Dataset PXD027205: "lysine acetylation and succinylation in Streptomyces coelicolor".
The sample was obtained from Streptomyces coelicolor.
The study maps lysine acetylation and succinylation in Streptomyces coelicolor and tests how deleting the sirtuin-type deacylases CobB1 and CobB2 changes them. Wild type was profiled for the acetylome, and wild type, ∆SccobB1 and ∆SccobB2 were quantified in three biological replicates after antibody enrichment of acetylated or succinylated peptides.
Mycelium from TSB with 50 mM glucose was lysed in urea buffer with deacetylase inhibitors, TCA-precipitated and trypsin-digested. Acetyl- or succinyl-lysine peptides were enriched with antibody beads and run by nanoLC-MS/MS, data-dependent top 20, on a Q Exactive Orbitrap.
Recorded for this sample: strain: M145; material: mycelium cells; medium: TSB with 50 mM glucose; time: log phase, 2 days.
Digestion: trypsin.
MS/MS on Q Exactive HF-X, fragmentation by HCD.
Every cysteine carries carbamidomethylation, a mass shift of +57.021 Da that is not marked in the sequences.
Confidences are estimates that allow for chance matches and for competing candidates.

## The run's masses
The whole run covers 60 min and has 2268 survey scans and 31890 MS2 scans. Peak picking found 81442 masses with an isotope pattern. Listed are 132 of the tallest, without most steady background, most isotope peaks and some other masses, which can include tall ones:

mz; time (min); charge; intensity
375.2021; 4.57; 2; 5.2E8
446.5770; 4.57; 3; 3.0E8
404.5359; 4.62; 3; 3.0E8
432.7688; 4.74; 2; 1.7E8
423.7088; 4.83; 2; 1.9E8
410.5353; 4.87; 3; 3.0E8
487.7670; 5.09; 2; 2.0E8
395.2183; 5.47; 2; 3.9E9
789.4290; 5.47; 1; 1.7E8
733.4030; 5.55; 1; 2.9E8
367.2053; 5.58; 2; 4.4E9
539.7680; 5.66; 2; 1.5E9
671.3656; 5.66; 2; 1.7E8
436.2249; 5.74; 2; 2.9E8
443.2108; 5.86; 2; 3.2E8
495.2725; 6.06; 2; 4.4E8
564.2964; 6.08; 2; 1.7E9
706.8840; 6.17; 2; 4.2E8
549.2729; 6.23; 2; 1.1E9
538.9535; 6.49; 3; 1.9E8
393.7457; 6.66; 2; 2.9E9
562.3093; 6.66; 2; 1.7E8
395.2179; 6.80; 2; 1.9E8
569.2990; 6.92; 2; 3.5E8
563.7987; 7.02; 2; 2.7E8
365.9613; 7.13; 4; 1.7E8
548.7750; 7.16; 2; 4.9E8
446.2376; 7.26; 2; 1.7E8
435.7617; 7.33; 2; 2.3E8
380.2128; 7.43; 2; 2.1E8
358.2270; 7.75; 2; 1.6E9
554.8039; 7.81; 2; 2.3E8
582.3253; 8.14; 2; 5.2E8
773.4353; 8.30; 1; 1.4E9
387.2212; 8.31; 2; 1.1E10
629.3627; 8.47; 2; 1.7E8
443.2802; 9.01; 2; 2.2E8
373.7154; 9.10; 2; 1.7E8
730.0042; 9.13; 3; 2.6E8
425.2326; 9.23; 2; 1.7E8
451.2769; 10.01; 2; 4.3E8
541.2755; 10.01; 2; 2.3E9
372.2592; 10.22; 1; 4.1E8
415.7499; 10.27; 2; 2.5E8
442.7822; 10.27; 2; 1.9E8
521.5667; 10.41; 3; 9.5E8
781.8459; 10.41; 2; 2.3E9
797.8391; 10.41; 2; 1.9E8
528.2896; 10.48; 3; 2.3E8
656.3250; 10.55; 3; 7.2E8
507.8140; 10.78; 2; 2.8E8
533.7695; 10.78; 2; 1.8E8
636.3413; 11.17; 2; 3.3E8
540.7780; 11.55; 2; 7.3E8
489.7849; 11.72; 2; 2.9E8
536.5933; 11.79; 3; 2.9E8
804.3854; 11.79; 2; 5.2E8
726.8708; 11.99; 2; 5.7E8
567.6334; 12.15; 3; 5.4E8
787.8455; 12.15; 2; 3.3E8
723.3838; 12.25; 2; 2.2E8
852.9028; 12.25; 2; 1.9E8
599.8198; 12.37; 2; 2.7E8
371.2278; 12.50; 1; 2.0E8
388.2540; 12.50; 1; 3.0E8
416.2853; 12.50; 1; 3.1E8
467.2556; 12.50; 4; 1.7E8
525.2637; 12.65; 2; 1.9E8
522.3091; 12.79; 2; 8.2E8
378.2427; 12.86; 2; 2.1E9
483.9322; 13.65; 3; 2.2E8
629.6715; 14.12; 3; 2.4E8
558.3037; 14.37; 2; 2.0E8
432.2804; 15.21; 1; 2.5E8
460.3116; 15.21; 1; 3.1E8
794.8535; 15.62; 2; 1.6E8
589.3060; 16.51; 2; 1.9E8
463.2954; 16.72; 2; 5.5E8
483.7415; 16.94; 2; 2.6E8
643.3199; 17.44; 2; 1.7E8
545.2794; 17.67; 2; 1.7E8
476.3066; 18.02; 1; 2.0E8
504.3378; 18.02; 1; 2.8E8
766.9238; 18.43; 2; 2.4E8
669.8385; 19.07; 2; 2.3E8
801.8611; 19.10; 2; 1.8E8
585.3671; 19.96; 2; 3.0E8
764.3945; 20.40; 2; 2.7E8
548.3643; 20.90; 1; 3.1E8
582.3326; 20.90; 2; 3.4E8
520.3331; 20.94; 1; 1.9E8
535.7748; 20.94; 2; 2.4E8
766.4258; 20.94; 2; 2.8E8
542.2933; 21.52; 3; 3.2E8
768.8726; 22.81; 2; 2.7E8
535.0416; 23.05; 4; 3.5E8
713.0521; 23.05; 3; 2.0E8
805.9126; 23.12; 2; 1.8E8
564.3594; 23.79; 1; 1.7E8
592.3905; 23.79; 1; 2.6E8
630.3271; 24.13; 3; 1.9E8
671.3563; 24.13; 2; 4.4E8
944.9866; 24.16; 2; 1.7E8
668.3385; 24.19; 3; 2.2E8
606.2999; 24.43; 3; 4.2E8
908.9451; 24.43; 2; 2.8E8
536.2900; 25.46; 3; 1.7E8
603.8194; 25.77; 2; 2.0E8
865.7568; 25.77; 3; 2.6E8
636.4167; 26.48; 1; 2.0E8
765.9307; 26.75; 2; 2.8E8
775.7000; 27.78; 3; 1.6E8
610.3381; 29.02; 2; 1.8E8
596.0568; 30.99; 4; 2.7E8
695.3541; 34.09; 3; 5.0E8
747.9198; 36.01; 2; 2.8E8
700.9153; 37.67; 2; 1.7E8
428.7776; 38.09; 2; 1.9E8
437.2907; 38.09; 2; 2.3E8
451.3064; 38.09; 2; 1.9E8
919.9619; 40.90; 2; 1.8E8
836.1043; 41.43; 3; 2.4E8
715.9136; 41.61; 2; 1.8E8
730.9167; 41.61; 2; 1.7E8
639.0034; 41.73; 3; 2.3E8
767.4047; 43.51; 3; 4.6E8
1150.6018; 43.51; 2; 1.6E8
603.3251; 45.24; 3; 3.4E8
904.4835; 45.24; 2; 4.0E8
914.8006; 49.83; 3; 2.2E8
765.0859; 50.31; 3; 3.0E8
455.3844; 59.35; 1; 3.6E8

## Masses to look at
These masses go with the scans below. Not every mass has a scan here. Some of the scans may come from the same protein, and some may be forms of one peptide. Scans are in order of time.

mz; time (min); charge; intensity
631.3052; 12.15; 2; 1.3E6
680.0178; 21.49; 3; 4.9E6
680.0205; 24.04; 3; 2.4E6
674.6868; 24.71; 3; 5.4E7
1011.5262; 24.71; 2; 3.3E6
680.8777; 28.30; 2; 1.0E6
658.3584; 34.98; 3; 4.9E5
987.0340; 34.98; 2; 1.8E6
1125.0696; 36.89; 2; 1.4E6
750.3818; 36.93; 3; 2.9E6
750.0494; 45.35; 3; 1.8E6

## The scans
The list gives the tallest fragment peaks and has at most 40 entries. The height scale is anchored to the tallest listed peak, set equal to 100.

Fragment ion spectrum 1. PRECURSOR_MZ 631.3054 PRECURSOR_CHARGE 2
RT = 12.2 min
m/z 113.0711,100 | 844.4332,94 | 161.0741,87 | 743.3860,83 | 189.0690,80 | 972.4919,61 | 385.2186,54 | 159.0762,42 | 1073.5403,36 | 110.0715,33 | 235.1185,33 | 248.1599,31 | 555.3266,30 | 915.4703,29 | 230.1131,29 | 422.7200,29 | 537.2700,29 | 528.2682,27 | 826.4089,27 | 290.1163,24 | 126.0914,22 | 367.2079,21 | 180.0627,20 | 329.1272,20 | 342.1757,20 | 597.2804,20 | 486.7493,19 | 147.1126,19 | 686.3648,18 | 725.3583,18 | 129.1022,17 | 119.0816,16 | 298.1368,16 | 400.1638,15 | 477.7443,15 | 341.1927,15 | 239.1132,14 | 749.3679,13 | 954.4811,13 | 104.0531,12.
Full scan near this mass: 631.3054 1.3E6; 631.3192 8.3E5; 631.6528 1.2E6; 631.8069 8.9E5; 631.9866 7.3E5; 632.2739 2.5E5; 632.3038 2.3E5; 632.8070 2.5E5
Fragment matches:
  104.05 immonium M
  110.07 immonium H
  126.09 immonium K(ac)-NH3
  129.10 y1-H2O
  147.11 y1
  159.08 internal TG
  161.07 a2
  189.07 b2
  230.11 internal TGA
  239.11 internal HT
  248.16 y2
  290.12 b3
  329.13 b4-H2O
  367.21 y3-H2O
  385.22 y3
  400.16 b5-H2O
  422.72 y7^2
  477.74 y9-H2O^2
  486.75 y9^2
  528.27 y10-H2O^2
  537.27 y10^2
  555.33 y4
  686.36 y5
  743.39 y6
  844.43 y7
  915.47 y8
  954.48 y9-H2O
  972.49 y9
  1073.54 y10
Matches:
#1 GMTGATGMK(ac)HTK | high
Protein: Succinate--CoA ligase [ADP-forming] subunit alpha (sucD, Q9KY55)

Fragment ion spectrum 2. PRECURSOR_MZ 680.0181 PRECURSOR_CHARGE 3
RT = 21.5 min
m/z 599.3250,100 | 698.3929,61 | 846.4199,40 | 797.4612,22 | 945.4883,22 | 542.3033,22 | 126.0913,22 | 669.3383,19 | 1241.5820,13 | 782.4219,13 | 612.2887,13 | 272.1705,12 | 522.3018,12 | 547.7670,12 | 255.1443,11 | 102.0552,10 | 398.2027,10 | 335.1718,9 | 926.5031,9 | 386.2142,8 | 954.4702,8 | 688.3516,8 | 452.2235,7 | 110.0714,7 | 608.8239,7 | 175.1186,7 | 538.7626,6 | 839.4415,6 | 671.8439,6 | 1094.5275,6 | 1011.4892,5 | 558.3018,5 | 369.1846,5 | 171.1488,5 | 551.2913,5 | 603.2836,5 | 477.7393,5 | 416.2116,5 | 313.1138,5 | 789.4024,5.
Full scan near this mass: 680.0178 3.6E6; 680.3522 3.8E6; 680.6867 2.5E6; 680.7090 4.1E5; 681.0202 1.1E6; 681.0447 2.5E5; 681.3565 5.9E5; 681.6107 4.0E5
Fragment matches:
  102.06 immonium E
  110.07 immonium H
  126.09 immonium K(ac)-NH3
  175.12 y1
  255.14 y2-NH3
  272.17 y2
  335.17 b5^2
  369.18 y3-NH3
  386.21 y3
  477.74 b8^2
  522.30 b4
  542.30 y5
  547.77 b10-H2O^2
  599.33 y6
  612.29 b11-H2O^2
  669.34 b5
  698.39 y7
  782.42 b6
  797.46 y8
  839.44 b7
  926.50 y9
  954.47 b8
  1011.49 b9
  1094.53 b10-H2O
  1241.58 b11
Matches:
#1 HTK(ac)LM(ox)LGDGTEVVGGVNPR | high
Protein: Succinate--CoA ligase [ADP-forming] subunit alpha (sucD, Q9KY55)

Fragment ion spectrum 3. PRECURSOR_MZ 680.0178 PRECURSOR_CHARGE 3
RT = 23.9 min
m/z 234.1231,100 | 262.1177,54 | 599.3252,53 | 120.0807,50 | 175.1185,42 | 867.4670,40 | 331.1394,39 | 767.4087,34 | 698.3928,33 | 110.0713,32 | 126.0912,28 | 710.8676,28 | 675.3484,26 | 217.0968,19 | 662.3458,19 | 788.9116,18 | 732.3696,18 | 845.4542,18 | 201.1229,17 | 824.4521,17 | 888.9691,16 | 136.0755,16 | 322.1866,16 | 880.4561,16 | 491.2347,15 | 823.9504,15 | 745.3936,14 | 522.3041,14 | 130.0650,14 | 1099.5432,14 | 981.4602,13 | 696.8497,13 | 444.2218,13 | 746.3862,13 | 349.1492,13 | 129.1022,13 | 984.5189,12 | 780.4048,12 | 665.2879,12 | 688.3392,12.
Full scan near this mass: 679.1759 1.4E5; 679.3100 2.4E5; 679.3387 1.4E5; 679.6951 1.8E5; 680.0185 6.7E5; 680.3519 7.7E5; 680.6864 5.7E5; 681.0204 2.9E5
The same precursor as scan 2, but 2 min later. Recurring here: scan 2's b4, y1, y6 and y7.
Fragment matches:
  110.07 immonium H
  126.09 immonium K(ac)-NH3
  175.12 y1
  522.30 b4
  599.33 y6
  698.39 y7
Matches:
#1 HTK(ac)LM(ox)LGDGTEVVGGVNPR | low
Protein: Succinate--CoA ligase [ADP-forming] subunit alpha (sucD, Q9KY55), if the peptide is right

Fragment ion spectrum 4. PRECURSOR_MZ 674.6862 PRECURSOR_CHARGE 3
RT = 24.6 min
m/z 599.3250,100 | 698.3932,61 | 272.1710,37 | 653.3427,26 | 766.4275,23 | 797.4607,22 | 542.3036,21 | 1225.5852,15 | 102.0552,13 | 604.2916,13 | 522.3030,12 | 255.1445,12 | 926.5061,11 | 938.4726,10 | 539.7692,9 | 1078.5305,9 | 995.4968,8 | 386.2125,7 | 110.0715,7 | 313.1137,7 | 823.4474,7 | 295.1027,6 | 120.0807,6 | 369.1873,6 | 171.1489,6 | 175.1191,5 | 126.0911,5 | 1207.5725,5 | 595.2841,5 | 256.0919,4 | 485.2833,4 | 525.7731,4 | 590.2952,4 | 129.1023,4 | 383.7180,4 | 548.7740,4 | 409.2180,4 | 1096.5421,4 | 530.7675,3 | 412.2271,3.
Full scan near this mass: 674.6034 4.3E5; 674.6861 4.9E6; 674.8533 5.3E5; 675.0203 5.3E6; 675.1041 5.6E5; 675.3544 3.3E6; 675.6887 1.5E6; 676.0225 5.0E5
Compared with scan 2, the neutral mass is about 16.00 Da lighter. Recurring here: that scan's y1, y2, y3, y5, y6, y7, y8 and y9. Moved by the same mass: that scan's b5 to 653.34, b6 to 766.43, b7 to 823.45, b8 to 938.47, b9 to 995.50.
Fragment matches:
  102.06 immonium E
  110.07 immonium H
  126.09 immonium K(ac)-NH3
  175.12 y1
  255.14 y2-NH3
  272.17 y2
  369.19 y3-NH3
  383.72 b6^2
  386.21 y3
  409.22 b3
  412.23 b7^2
  485.28 y4
  522.30 b4
  539.77 b10-H2O^2
  542.30 y5
  548.77 b10^2
  599.33 y6
  604.29 b11-H2O^2
  653.34 b5
  698.39 y7
  766.43 b6
  797.46 y8
  823.45 b7
  926.51 y9
  938.47 b8
  995.50 b9
  1078.53 b10-H2O
  1096.54 b10
  1207.57 b11-H2O
  1225.59 b11
Matches:
#1 HTK(ac)LMLGDGTEVVGGVNPR | high
Protein: Succinate--CoA ligase [ADP-forming] subunit alpha (sucD, Q9KY55)

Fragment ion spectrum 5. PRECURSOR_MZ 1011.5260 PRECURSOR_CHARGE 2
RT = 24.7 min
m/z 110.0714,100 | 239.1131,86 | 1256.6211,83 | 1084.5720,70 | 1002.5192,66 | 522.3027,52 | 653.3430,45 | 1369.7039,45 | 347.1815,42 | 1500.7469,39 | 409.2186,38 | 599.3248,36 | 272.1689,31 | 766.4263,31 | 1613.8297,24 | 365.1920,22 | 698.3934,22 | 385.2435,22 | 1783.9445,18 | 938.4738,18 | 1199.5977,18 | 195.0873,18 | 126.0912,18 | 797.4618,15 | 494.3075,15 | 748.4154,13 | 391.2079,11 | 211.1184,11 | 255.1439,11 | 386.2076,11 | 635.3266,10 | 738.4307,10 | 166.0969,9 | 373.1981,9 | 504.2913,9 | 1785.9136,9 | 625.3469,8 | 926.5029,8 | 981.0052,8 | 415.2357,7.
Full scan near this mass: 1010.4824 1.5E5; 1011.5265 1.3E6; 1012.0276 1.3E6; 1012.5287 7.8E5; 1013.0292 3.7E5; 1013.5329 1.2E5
The same neutral mass as scan 4, at another charge and at about the same time. Shared peaks include scan 4's b5, b6, b8, y2, y6, y7, y8 and y9.
Fragment matches:
  110.07 immonium H
  126.09 immonium K(ac)-NH3
  211.12 a2
  239.11 b2
  255.14 y2-NH3
  272.17 y2
  385.24 internal TK(ac)L
  391.21 b3-H2O
  409.22 b3
  415.24 internal K(ac)LM
  494.31 a4
  504.29 b4-H2O
  522.30 b4
  599.32 y6
  625.35 a5
  635.33 b5-H2O
  653.34 b5
  698.39 y7
  738.43 a6
  748.42 b6-H2O
  766.43 b6
  797.46 y8
  926.50 y9
  938.47 b8
  1002.52 p-H2O^2
  1084.57 y11
  1199.60 y12
  1256.62 y13
  1369.70 y14
  1500.75 y15
  1613.83 y16
  1783.94 y17
Matches:
#1 HTK(ac)LMLGDGTEVVGGVNPR | high
Protein: Succinate--CoA ligase [ADP-forming] subunit alpha (sucD, Q9KY55)

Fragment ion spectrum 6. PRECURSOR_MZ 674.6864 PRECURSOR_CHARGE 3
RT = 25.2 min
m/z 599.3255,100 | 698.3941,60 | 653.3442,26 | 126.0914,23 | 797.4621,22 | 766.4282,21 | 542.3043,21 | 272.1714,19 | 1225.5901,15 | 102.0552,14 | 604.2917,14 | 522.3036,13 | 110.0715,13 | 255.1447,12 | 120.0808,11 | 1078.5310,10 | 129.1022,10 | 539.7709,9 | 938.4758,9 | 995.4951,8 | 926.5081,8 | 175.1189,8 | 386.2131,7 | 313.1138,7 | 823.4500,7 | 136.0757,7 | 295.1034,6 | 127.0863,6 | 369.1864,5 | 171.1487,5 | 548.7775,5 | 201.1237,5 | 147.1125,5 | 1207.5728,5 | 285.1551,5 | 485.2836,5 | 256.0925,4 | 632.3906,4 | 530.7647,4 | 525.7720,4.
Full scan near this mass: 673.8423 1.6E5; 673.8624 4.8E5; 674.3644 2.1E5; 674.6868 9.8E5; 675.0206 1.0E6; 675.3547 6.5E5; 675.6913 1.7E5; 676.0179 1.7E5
The same neutral mass as scan 5, in a different charge state. Recurring here: that scan's b5, b6, b8, y2, y6, y7, y8 and y9.
Fragment matches:
  102.06 immonium E
  110.07 immonium H
  126.09 immonium K(ac)-NH3
  175.12 y1
  255.14 y2-NH3
  272.17 y2
  369.19 y3-NH3
  386.21 y3
  485.28 y4
  522.30 b4
  539.77 b10-H2O^2
  542.30 y5
  548.78 b10^2
  599.33 y6
  604.29 b11-H2O^2
  653.34 b5
  698.39 y7
  766.43 b6
  797.46 y8
  823.45 b7
  926.51 y9
  938.48 b8
  995.50 b9
  1078.53 b10-H2O
  1207.57 b11-H2O
  1225.59 b11
Matches:
#1 HTK(ac)LMLGDGTEVVGGVNPR | high
Protein: Succinate--CoA ligase [ADP-forming] subunit alpha (sucD, Q9KY55)

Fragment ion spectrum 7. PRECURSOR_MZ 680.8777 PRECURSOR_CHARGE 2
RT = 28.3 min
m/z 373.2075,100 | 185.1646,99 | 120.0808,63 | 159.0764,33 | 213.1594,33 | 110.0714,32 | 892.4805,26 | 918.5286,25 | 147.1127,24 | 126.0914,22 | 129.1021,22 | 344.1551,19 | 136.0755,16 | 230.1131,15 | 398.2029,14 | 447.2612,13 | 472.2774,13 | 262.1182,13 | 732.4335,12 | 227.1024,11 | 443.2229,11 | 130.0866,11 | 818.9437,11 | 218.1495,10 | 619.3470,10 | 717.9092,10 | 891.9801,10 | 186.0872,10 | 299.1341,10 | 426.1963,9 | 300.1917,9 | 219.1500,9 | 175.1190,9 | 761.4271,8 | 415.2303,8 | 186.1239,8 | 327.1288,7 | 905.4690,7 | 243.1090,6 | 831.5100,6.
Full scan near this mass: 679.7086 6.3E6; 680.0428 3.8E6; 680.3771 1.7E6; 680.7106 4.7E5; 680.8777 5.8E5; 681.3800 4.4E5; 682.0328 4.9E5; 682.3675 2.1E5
Fragment matches:
  120.08 immonium F
  129.10 y1-H2O
  130.09 y1-NH3
  147.11 y1
  159.08 b2
  185.16 internal VI-CO
  186.09 internal AN
  213.16 internal VI
  227.10 internal PE
  230.11 b3
  243.11 internal GAN
  300.19 internal SVI
  327.13 b4-NH3
  344.16 b4
  373.21 y3
  415.23 a5
  426.20 b5-NH3
  443.22 b5
  447.26 internal SVIF
  472.28 y4
  619.35 y5
  732.43 y6
  918.53 y8
Matches:
#1 TGANVSVIFVPEK | high
Protein: Succinate--CoA ligase [ADP-forming] subunit alpha (sucD, Q9KY55)

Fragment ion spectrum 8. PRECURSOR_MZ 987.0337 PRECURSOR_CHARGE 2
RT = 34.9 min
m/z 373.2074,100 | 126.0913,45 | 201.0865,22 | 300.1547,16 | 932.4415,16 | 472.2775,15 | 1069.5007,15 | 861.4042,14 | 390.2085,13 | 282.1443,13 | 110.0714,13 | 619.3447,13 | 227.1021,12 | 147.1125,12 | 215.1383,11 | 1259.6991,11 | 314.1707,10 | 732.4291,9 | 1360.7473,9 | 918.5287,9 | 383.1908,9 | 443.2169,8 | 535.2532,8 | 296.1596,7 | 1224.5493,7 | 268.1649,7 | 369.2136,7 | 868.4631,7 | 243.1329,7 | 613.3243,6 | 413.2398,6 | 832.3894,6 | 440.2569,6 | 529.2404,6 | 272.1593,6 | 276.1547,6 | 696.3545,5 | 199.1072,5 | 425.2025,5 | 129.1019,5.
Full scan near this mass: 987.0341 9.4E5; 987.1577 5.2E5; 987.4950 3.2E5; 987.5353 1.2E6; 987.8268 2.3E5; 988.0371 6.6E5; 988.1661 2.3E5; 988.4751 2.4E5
Against scan 7, the neutral mass is about 612.31 Da heavier. Shared peaks include that scan's y1, y3, y4, y5, y6 and y8.
Fragment matches:
  126.09 immonium K(ac)-NH3
  129.10 y1-H2O
  147.11 y1
  199.11 internal PE-CO
  201.09 b2
  215.14 internal IE-CO
  227.10 internal PE
  243.13 internal IE
  272.16 internal K(ac)T
  276.15 y2
  282.14 internal EK(ac)-H2O
  296.16 b3-H2O
  300.15 internal EK(ac)
  314.17 b3
  373.21 y3
  413.24 internal IEK(ac)
  425.20 b4-H2O
  443.22 b4
  472.28 y4
  613.32 b5
  619.34 y5
  696.35 b6-H2O
  732.43 y6
  918.53 y8
  1259.70 y12
  1360.75 y13
Matches:
#1 EAIEK(ac)TGANVSVIFVPEK | high
Protein: Succinate--CoA ligase [ADP-forming] subunit alpha (sucD, Q9KY55)

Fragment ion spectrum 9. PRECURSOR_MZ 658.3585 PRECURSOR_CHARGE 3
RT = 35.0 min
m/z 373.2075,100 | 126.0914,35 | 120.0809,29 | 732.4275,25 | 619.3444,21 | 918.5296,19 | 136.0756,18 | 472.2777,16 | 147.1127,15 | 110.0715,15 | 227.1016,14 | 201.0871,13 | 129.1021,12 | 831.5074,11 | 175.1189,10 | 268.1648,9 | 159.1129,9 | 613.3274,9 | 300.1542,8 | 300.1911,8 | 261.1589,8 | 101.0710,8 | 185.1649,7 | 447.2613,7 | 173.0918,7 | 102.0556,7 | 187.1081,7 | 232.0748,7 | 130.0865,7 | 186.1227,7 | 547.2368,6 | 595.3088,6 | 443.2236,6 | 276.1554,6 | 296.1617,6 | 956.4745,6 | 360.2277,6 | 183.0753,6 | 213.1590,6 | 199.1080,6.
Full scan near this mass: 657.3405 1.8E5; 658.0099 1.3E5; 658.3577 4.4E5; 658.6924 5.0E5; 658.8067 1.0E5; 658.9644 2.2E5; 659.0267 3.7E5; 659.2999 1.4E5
The same neutral mass as scan 8, in a different charge state and at about the same time. Recurring here: scan 8's b5, y1, y2, y3, y4, y5, y6 and y8.
Fragment matches:
  102.06 a1
  120.08 immonium F
  126.09 immonium K(ac)-NH3
  129.10 y1-H2O
  130.09 y1-NH3
  147.11 y1
  173.09 a2
  183.08 b2-H2O
  185.16 internal VI-CO
  187.11 y3^2
  199.11 internal PE-CO
  201.09 b2
  213.16 internal VI
  227.10 internal PE
  261.16 internal IF
  276.16 y2
  296.16 b3-H2O
  300.15 internal EK(ac)
  300.19 internal SVI
  360.23 internal VIF
  373.21 y3
  447.26 internal SVIF
  472.28 y4
  595.31 b5-H2O
  613.33 b5
  619.34 y5
  732.43 y6
  831.51 y7
  918.53 y8
  956.47 b9
Matches:
#1 EAIEK(ac)TGANVSVIFVPEK | high
Protein: Succinate--CoA ligase [ADP-forming] subunit alpha (sucD, Q9KY55)

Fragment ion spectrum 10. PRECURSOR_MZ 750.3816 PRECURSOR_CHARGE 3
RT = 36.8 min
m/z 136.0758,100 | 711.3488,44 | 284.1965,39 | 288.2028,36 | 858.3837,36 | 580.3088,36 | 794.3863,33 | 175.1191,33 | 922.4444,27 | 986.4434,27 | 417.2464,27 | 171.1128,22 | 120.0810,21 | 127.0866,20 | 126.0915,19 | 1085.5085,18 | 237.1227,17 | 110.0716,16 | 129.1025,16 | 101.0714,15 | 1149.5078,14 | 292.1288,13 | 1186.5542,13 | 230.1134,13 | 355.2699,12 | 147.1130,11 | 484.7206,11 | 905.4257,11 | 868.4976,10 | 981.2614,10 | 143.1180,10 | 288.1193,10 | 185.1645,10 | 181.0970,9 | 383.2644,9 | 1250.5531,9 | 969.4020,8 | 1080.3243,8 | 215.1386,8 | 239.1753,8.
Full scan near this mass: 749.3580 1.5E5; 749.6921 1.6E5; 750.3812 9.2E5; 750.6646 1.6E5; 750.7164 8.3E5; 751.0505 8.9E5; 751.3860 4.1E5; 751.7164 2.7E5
Fragment matches:
  101.07 immonium Q
  126.09 immonium K(ac)-NH3
  136.08 immonium Y
  143.12 a2
  171.11 b2
  175.12 y1
  215.14 internal TL
  284.20 b3
  288.20 y2
  292.13 internal YQ
  355.27 a4
  383.26 b4
  417.25 y3
  484.72 y7-H2O^2
  580.31 y4
  711.35 y5
  794.39 y6-CH4SO
  858.38 y6
  922.44 y7-CH4SO
  986.44 y7
  1085.51 y8-CH4SO
  1149.51 y8
  1186.55 y9-CH4SO
  1250.55 y9
Matches:
#1 IGLVSK(ac)SGTLTYQM(ox)MYELR picked at isotope +1 | high
Protein: Succinate--CoA ligase [ADP-forming] subunit alpha (sucD, Q9KY55)

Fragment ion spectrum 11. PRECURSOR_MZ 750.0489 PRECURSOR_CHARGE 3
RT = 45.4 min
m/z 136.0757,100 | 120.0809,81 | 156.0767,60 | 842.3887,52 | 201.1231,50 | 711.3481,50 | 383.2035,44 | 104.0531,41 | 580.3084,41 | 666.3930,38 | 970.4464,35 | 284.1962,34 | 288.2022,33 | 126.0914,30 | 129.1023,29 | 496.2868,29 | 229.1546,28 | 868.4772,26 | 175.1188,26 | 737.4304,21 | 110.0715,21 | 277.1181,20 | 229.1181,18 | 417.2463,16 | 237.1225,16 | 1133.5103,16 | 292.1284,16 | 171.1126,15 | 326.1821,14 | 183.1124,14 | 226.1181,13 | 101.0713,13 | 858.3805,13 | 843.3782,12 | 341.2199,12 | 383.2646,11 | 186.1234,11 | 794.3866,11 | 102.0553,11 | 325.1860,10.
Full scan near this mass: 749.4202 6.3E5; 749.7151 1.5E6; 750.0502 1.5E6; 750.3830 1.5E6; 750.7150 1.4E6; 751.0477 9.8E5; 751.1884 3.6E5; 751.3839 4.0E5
Fragment matches:
  101.07 immonium Q
  102.06 immonium E
  104.05 immonium M
  126.09 immonium K(ac)-NH3
  136.08 immonium Y
  171.11 b2
  175.12 y1
  284.20 b3
  288.20 y2
  383.26 b4
  417.25 y3
  580.31 y4
  711.35 y5
  794.39 y6-CH4SO
  858.38 y6
  868.48 b9-NH3
Matches:
#1 IGLVSK(ac)SGTLTYQM(ox)MYELR | high
Protein: Succinate--CoA ligase [ADP-forming] subunit alpha (sucD, Q9KY55)

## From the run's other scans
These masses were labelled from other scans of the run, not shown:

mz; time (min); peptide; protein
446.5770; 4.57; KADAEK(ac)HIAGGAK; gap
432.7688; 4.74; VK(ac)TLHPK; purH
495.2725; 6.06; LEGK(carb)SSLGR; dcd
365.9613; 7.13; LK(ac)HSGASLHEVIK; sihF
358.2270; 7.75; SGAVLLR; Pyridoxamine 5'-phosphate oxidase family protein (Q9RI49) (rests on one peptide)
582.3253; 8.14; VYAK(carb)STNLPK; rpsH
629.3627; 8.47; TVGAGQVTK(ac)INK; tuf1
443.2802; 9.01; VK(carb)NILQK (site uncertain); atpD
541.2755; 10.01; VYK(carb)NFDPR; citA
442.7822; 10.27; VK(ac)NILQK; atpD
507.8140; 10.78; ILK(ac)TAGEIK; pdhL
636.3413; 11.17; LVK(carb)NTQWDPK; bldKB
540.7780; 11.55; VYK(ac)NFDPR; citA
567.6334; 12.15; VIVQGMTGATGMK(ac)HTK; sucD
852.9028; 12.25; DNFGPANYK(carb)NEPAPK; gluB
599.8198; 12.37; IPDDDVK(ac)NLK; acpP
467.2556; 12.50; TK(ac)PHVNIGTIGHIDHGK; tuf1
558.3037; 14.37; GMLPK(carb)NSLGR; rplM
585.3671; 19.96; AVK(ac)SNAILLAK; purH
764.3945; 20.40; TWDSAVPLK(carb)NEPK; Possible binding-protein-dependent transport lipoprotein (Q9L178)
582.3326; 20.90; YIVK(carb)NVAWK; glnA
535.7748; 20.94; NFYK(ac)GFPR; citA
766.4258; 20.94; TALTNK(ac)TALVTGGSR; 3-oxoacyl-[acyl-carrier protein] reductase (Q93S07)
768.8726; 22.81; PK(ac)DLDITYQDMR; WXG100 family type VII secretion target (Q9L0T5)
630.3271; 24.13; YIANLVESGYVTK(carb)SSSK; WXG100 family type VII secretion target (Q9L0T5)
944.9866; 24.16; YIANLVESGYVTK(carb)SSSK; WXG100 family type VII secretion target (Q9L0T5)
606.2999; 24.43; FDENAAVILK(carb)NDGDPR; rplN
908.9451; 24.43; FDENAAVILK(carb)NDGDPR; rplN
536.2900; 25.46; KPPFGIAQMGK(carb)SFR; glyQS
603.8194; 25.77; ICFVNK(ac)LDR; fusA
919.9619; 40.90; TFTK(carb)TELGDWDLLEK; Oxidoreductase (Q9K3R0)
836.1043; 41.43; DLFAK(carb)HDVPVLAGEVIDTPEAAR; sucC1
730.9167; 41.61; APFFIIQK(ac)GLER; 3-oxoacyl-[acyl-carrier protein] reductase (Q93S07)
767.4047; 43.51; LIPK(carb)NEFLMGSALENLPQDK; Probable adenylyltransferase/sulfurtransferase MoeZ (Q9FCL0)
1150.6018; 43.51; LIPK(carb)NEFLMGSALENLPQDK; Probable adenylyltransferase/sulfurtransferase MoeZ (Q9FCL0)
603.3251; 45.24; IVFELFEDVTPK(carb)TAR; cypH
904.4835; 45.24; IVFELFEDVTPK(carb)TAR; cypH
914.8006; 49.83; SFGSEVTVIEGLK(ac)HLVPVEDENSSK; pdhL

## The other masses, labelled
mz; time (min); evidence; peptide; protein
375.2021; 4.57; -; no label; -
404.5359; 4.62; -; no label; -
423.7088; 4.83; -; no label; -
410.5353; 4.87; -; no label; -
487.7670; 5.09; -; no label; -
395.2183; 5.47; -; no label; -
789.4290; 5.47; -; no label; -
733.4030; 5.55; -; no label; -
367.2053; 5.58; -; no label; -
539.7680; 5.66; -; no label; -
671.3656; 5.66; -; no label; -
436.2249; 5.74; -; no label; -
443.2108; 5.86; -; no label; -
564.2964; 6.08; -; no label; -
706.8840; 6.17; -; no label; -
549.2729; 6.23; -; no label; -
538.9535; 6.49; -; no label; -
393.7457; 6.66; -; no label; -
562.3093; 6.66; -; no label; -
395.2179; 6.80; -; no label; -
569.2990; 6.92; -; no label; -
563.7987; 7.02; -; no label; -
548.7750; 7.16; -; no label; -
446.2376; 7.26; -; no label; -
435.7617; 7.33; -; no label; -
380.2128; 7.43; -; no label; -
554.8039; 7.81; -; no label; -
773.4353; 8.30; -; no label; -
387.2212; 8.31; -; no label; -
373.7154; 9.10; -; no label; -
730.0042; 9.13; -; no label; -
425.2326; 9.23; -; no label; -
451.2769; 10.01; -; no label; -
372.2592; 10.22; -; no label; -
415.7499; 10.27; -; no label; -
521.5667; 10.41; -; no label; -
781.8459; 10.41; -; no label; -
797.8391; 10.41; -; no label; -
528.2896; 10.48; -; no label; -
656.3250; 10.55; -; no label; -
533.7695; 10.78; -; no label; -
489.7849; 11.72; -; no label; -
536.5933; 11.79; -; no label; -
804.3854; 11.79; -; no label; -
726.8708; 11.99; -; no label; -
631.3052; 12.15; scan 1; GMTGATGMK(ac)HTK; sucD
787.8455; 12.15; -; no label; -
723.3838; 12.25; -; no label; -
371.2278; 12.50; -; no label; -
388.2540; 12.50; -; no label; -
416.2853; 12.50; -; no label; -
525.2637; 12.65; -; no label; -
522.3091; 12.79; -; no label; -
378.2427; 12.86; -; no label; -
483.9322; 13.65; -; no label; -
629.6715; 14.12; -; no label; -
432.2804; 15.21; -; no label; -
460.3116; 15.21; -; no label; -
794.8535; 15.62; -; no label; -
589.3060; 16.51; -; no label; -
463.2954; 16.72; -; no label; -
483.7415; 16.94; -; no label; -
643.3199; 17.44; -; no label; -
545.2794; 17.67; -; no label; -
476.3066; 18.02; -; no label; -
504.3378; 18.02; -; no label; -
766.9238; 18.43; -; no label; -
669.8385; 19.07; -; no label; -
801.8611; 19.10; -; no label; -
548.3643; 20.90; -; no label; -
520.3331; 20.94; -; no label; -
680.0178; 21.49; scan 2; HTK(ac)LM(ox)LGDGTEVVGGVNPR; sucD
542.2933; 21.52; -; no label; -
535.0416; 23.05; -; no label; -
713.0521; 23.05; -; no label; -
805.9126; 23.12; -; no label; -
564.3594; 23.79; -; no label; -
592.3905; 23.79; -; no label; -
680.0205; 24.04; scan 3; HTK(ac)LM(ox)LGDGTEVVGGVNPR (uncertain); sucD, if the peptide is right
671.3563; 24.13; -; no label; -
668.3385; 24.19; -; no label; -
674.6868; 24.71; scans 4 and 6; HTK(ac)LMLGDGTEVVGGVNPR; sucD
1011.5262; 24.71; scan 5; HTK(ac)LMLGDGTEVVGGVNPR; sucD
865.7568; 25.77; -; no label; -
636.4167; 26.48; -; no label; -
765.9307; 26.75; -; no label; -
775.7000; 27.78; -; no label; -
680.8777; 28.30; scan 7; TGANVSVIFVPEK; sucD
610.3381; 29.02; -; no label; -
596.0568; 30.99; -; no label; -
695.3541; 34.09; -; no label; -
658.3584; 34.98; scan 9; EAIEK(ac)TGANVSVIFVPEK; sucD
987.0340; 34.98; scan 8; EAIEK(ac)TGANVSVIFVPEK; sucD
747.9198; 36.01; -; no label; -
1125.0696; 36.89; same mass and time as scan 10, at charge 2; IGLVSK(ac)SGTLTYQM(ox)MYELR picked at isotope +1; sucD
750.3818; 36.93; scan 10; IGLVSK(ac)SGTLTYQM(ox)MYELR picked at isotope +1; sucD
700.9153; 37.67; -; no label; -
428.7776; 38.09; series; likely a PEG-type polymer or detergent, in a series with steps of C2H4O; -
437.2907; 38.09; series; likely a PEG-type polymer or detergent, in a series with steps of C2H4O; -
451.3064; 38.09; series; likely a PEG-type polymer or detergent, in a series with steps of C2H4O; -
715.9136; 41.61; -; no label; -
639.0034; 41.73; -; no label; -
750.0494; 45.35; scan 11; IGLVSK(ac)SGTLTYQM(ox)MYELR; sucD
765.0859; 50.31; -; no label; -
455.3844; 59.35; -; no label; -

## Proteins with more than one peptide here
- Scans 1, 2, 4, 5, 6, 7, 8, 9, 10 and 11: 5 peptides of Succinate--CoA ligase [ADP-forming] subunit alpha (sucD, Q9KY55). These scans cover residues 15-42, 63-80 and 154-172 of its 294 residues. Scan 3 may belong here too.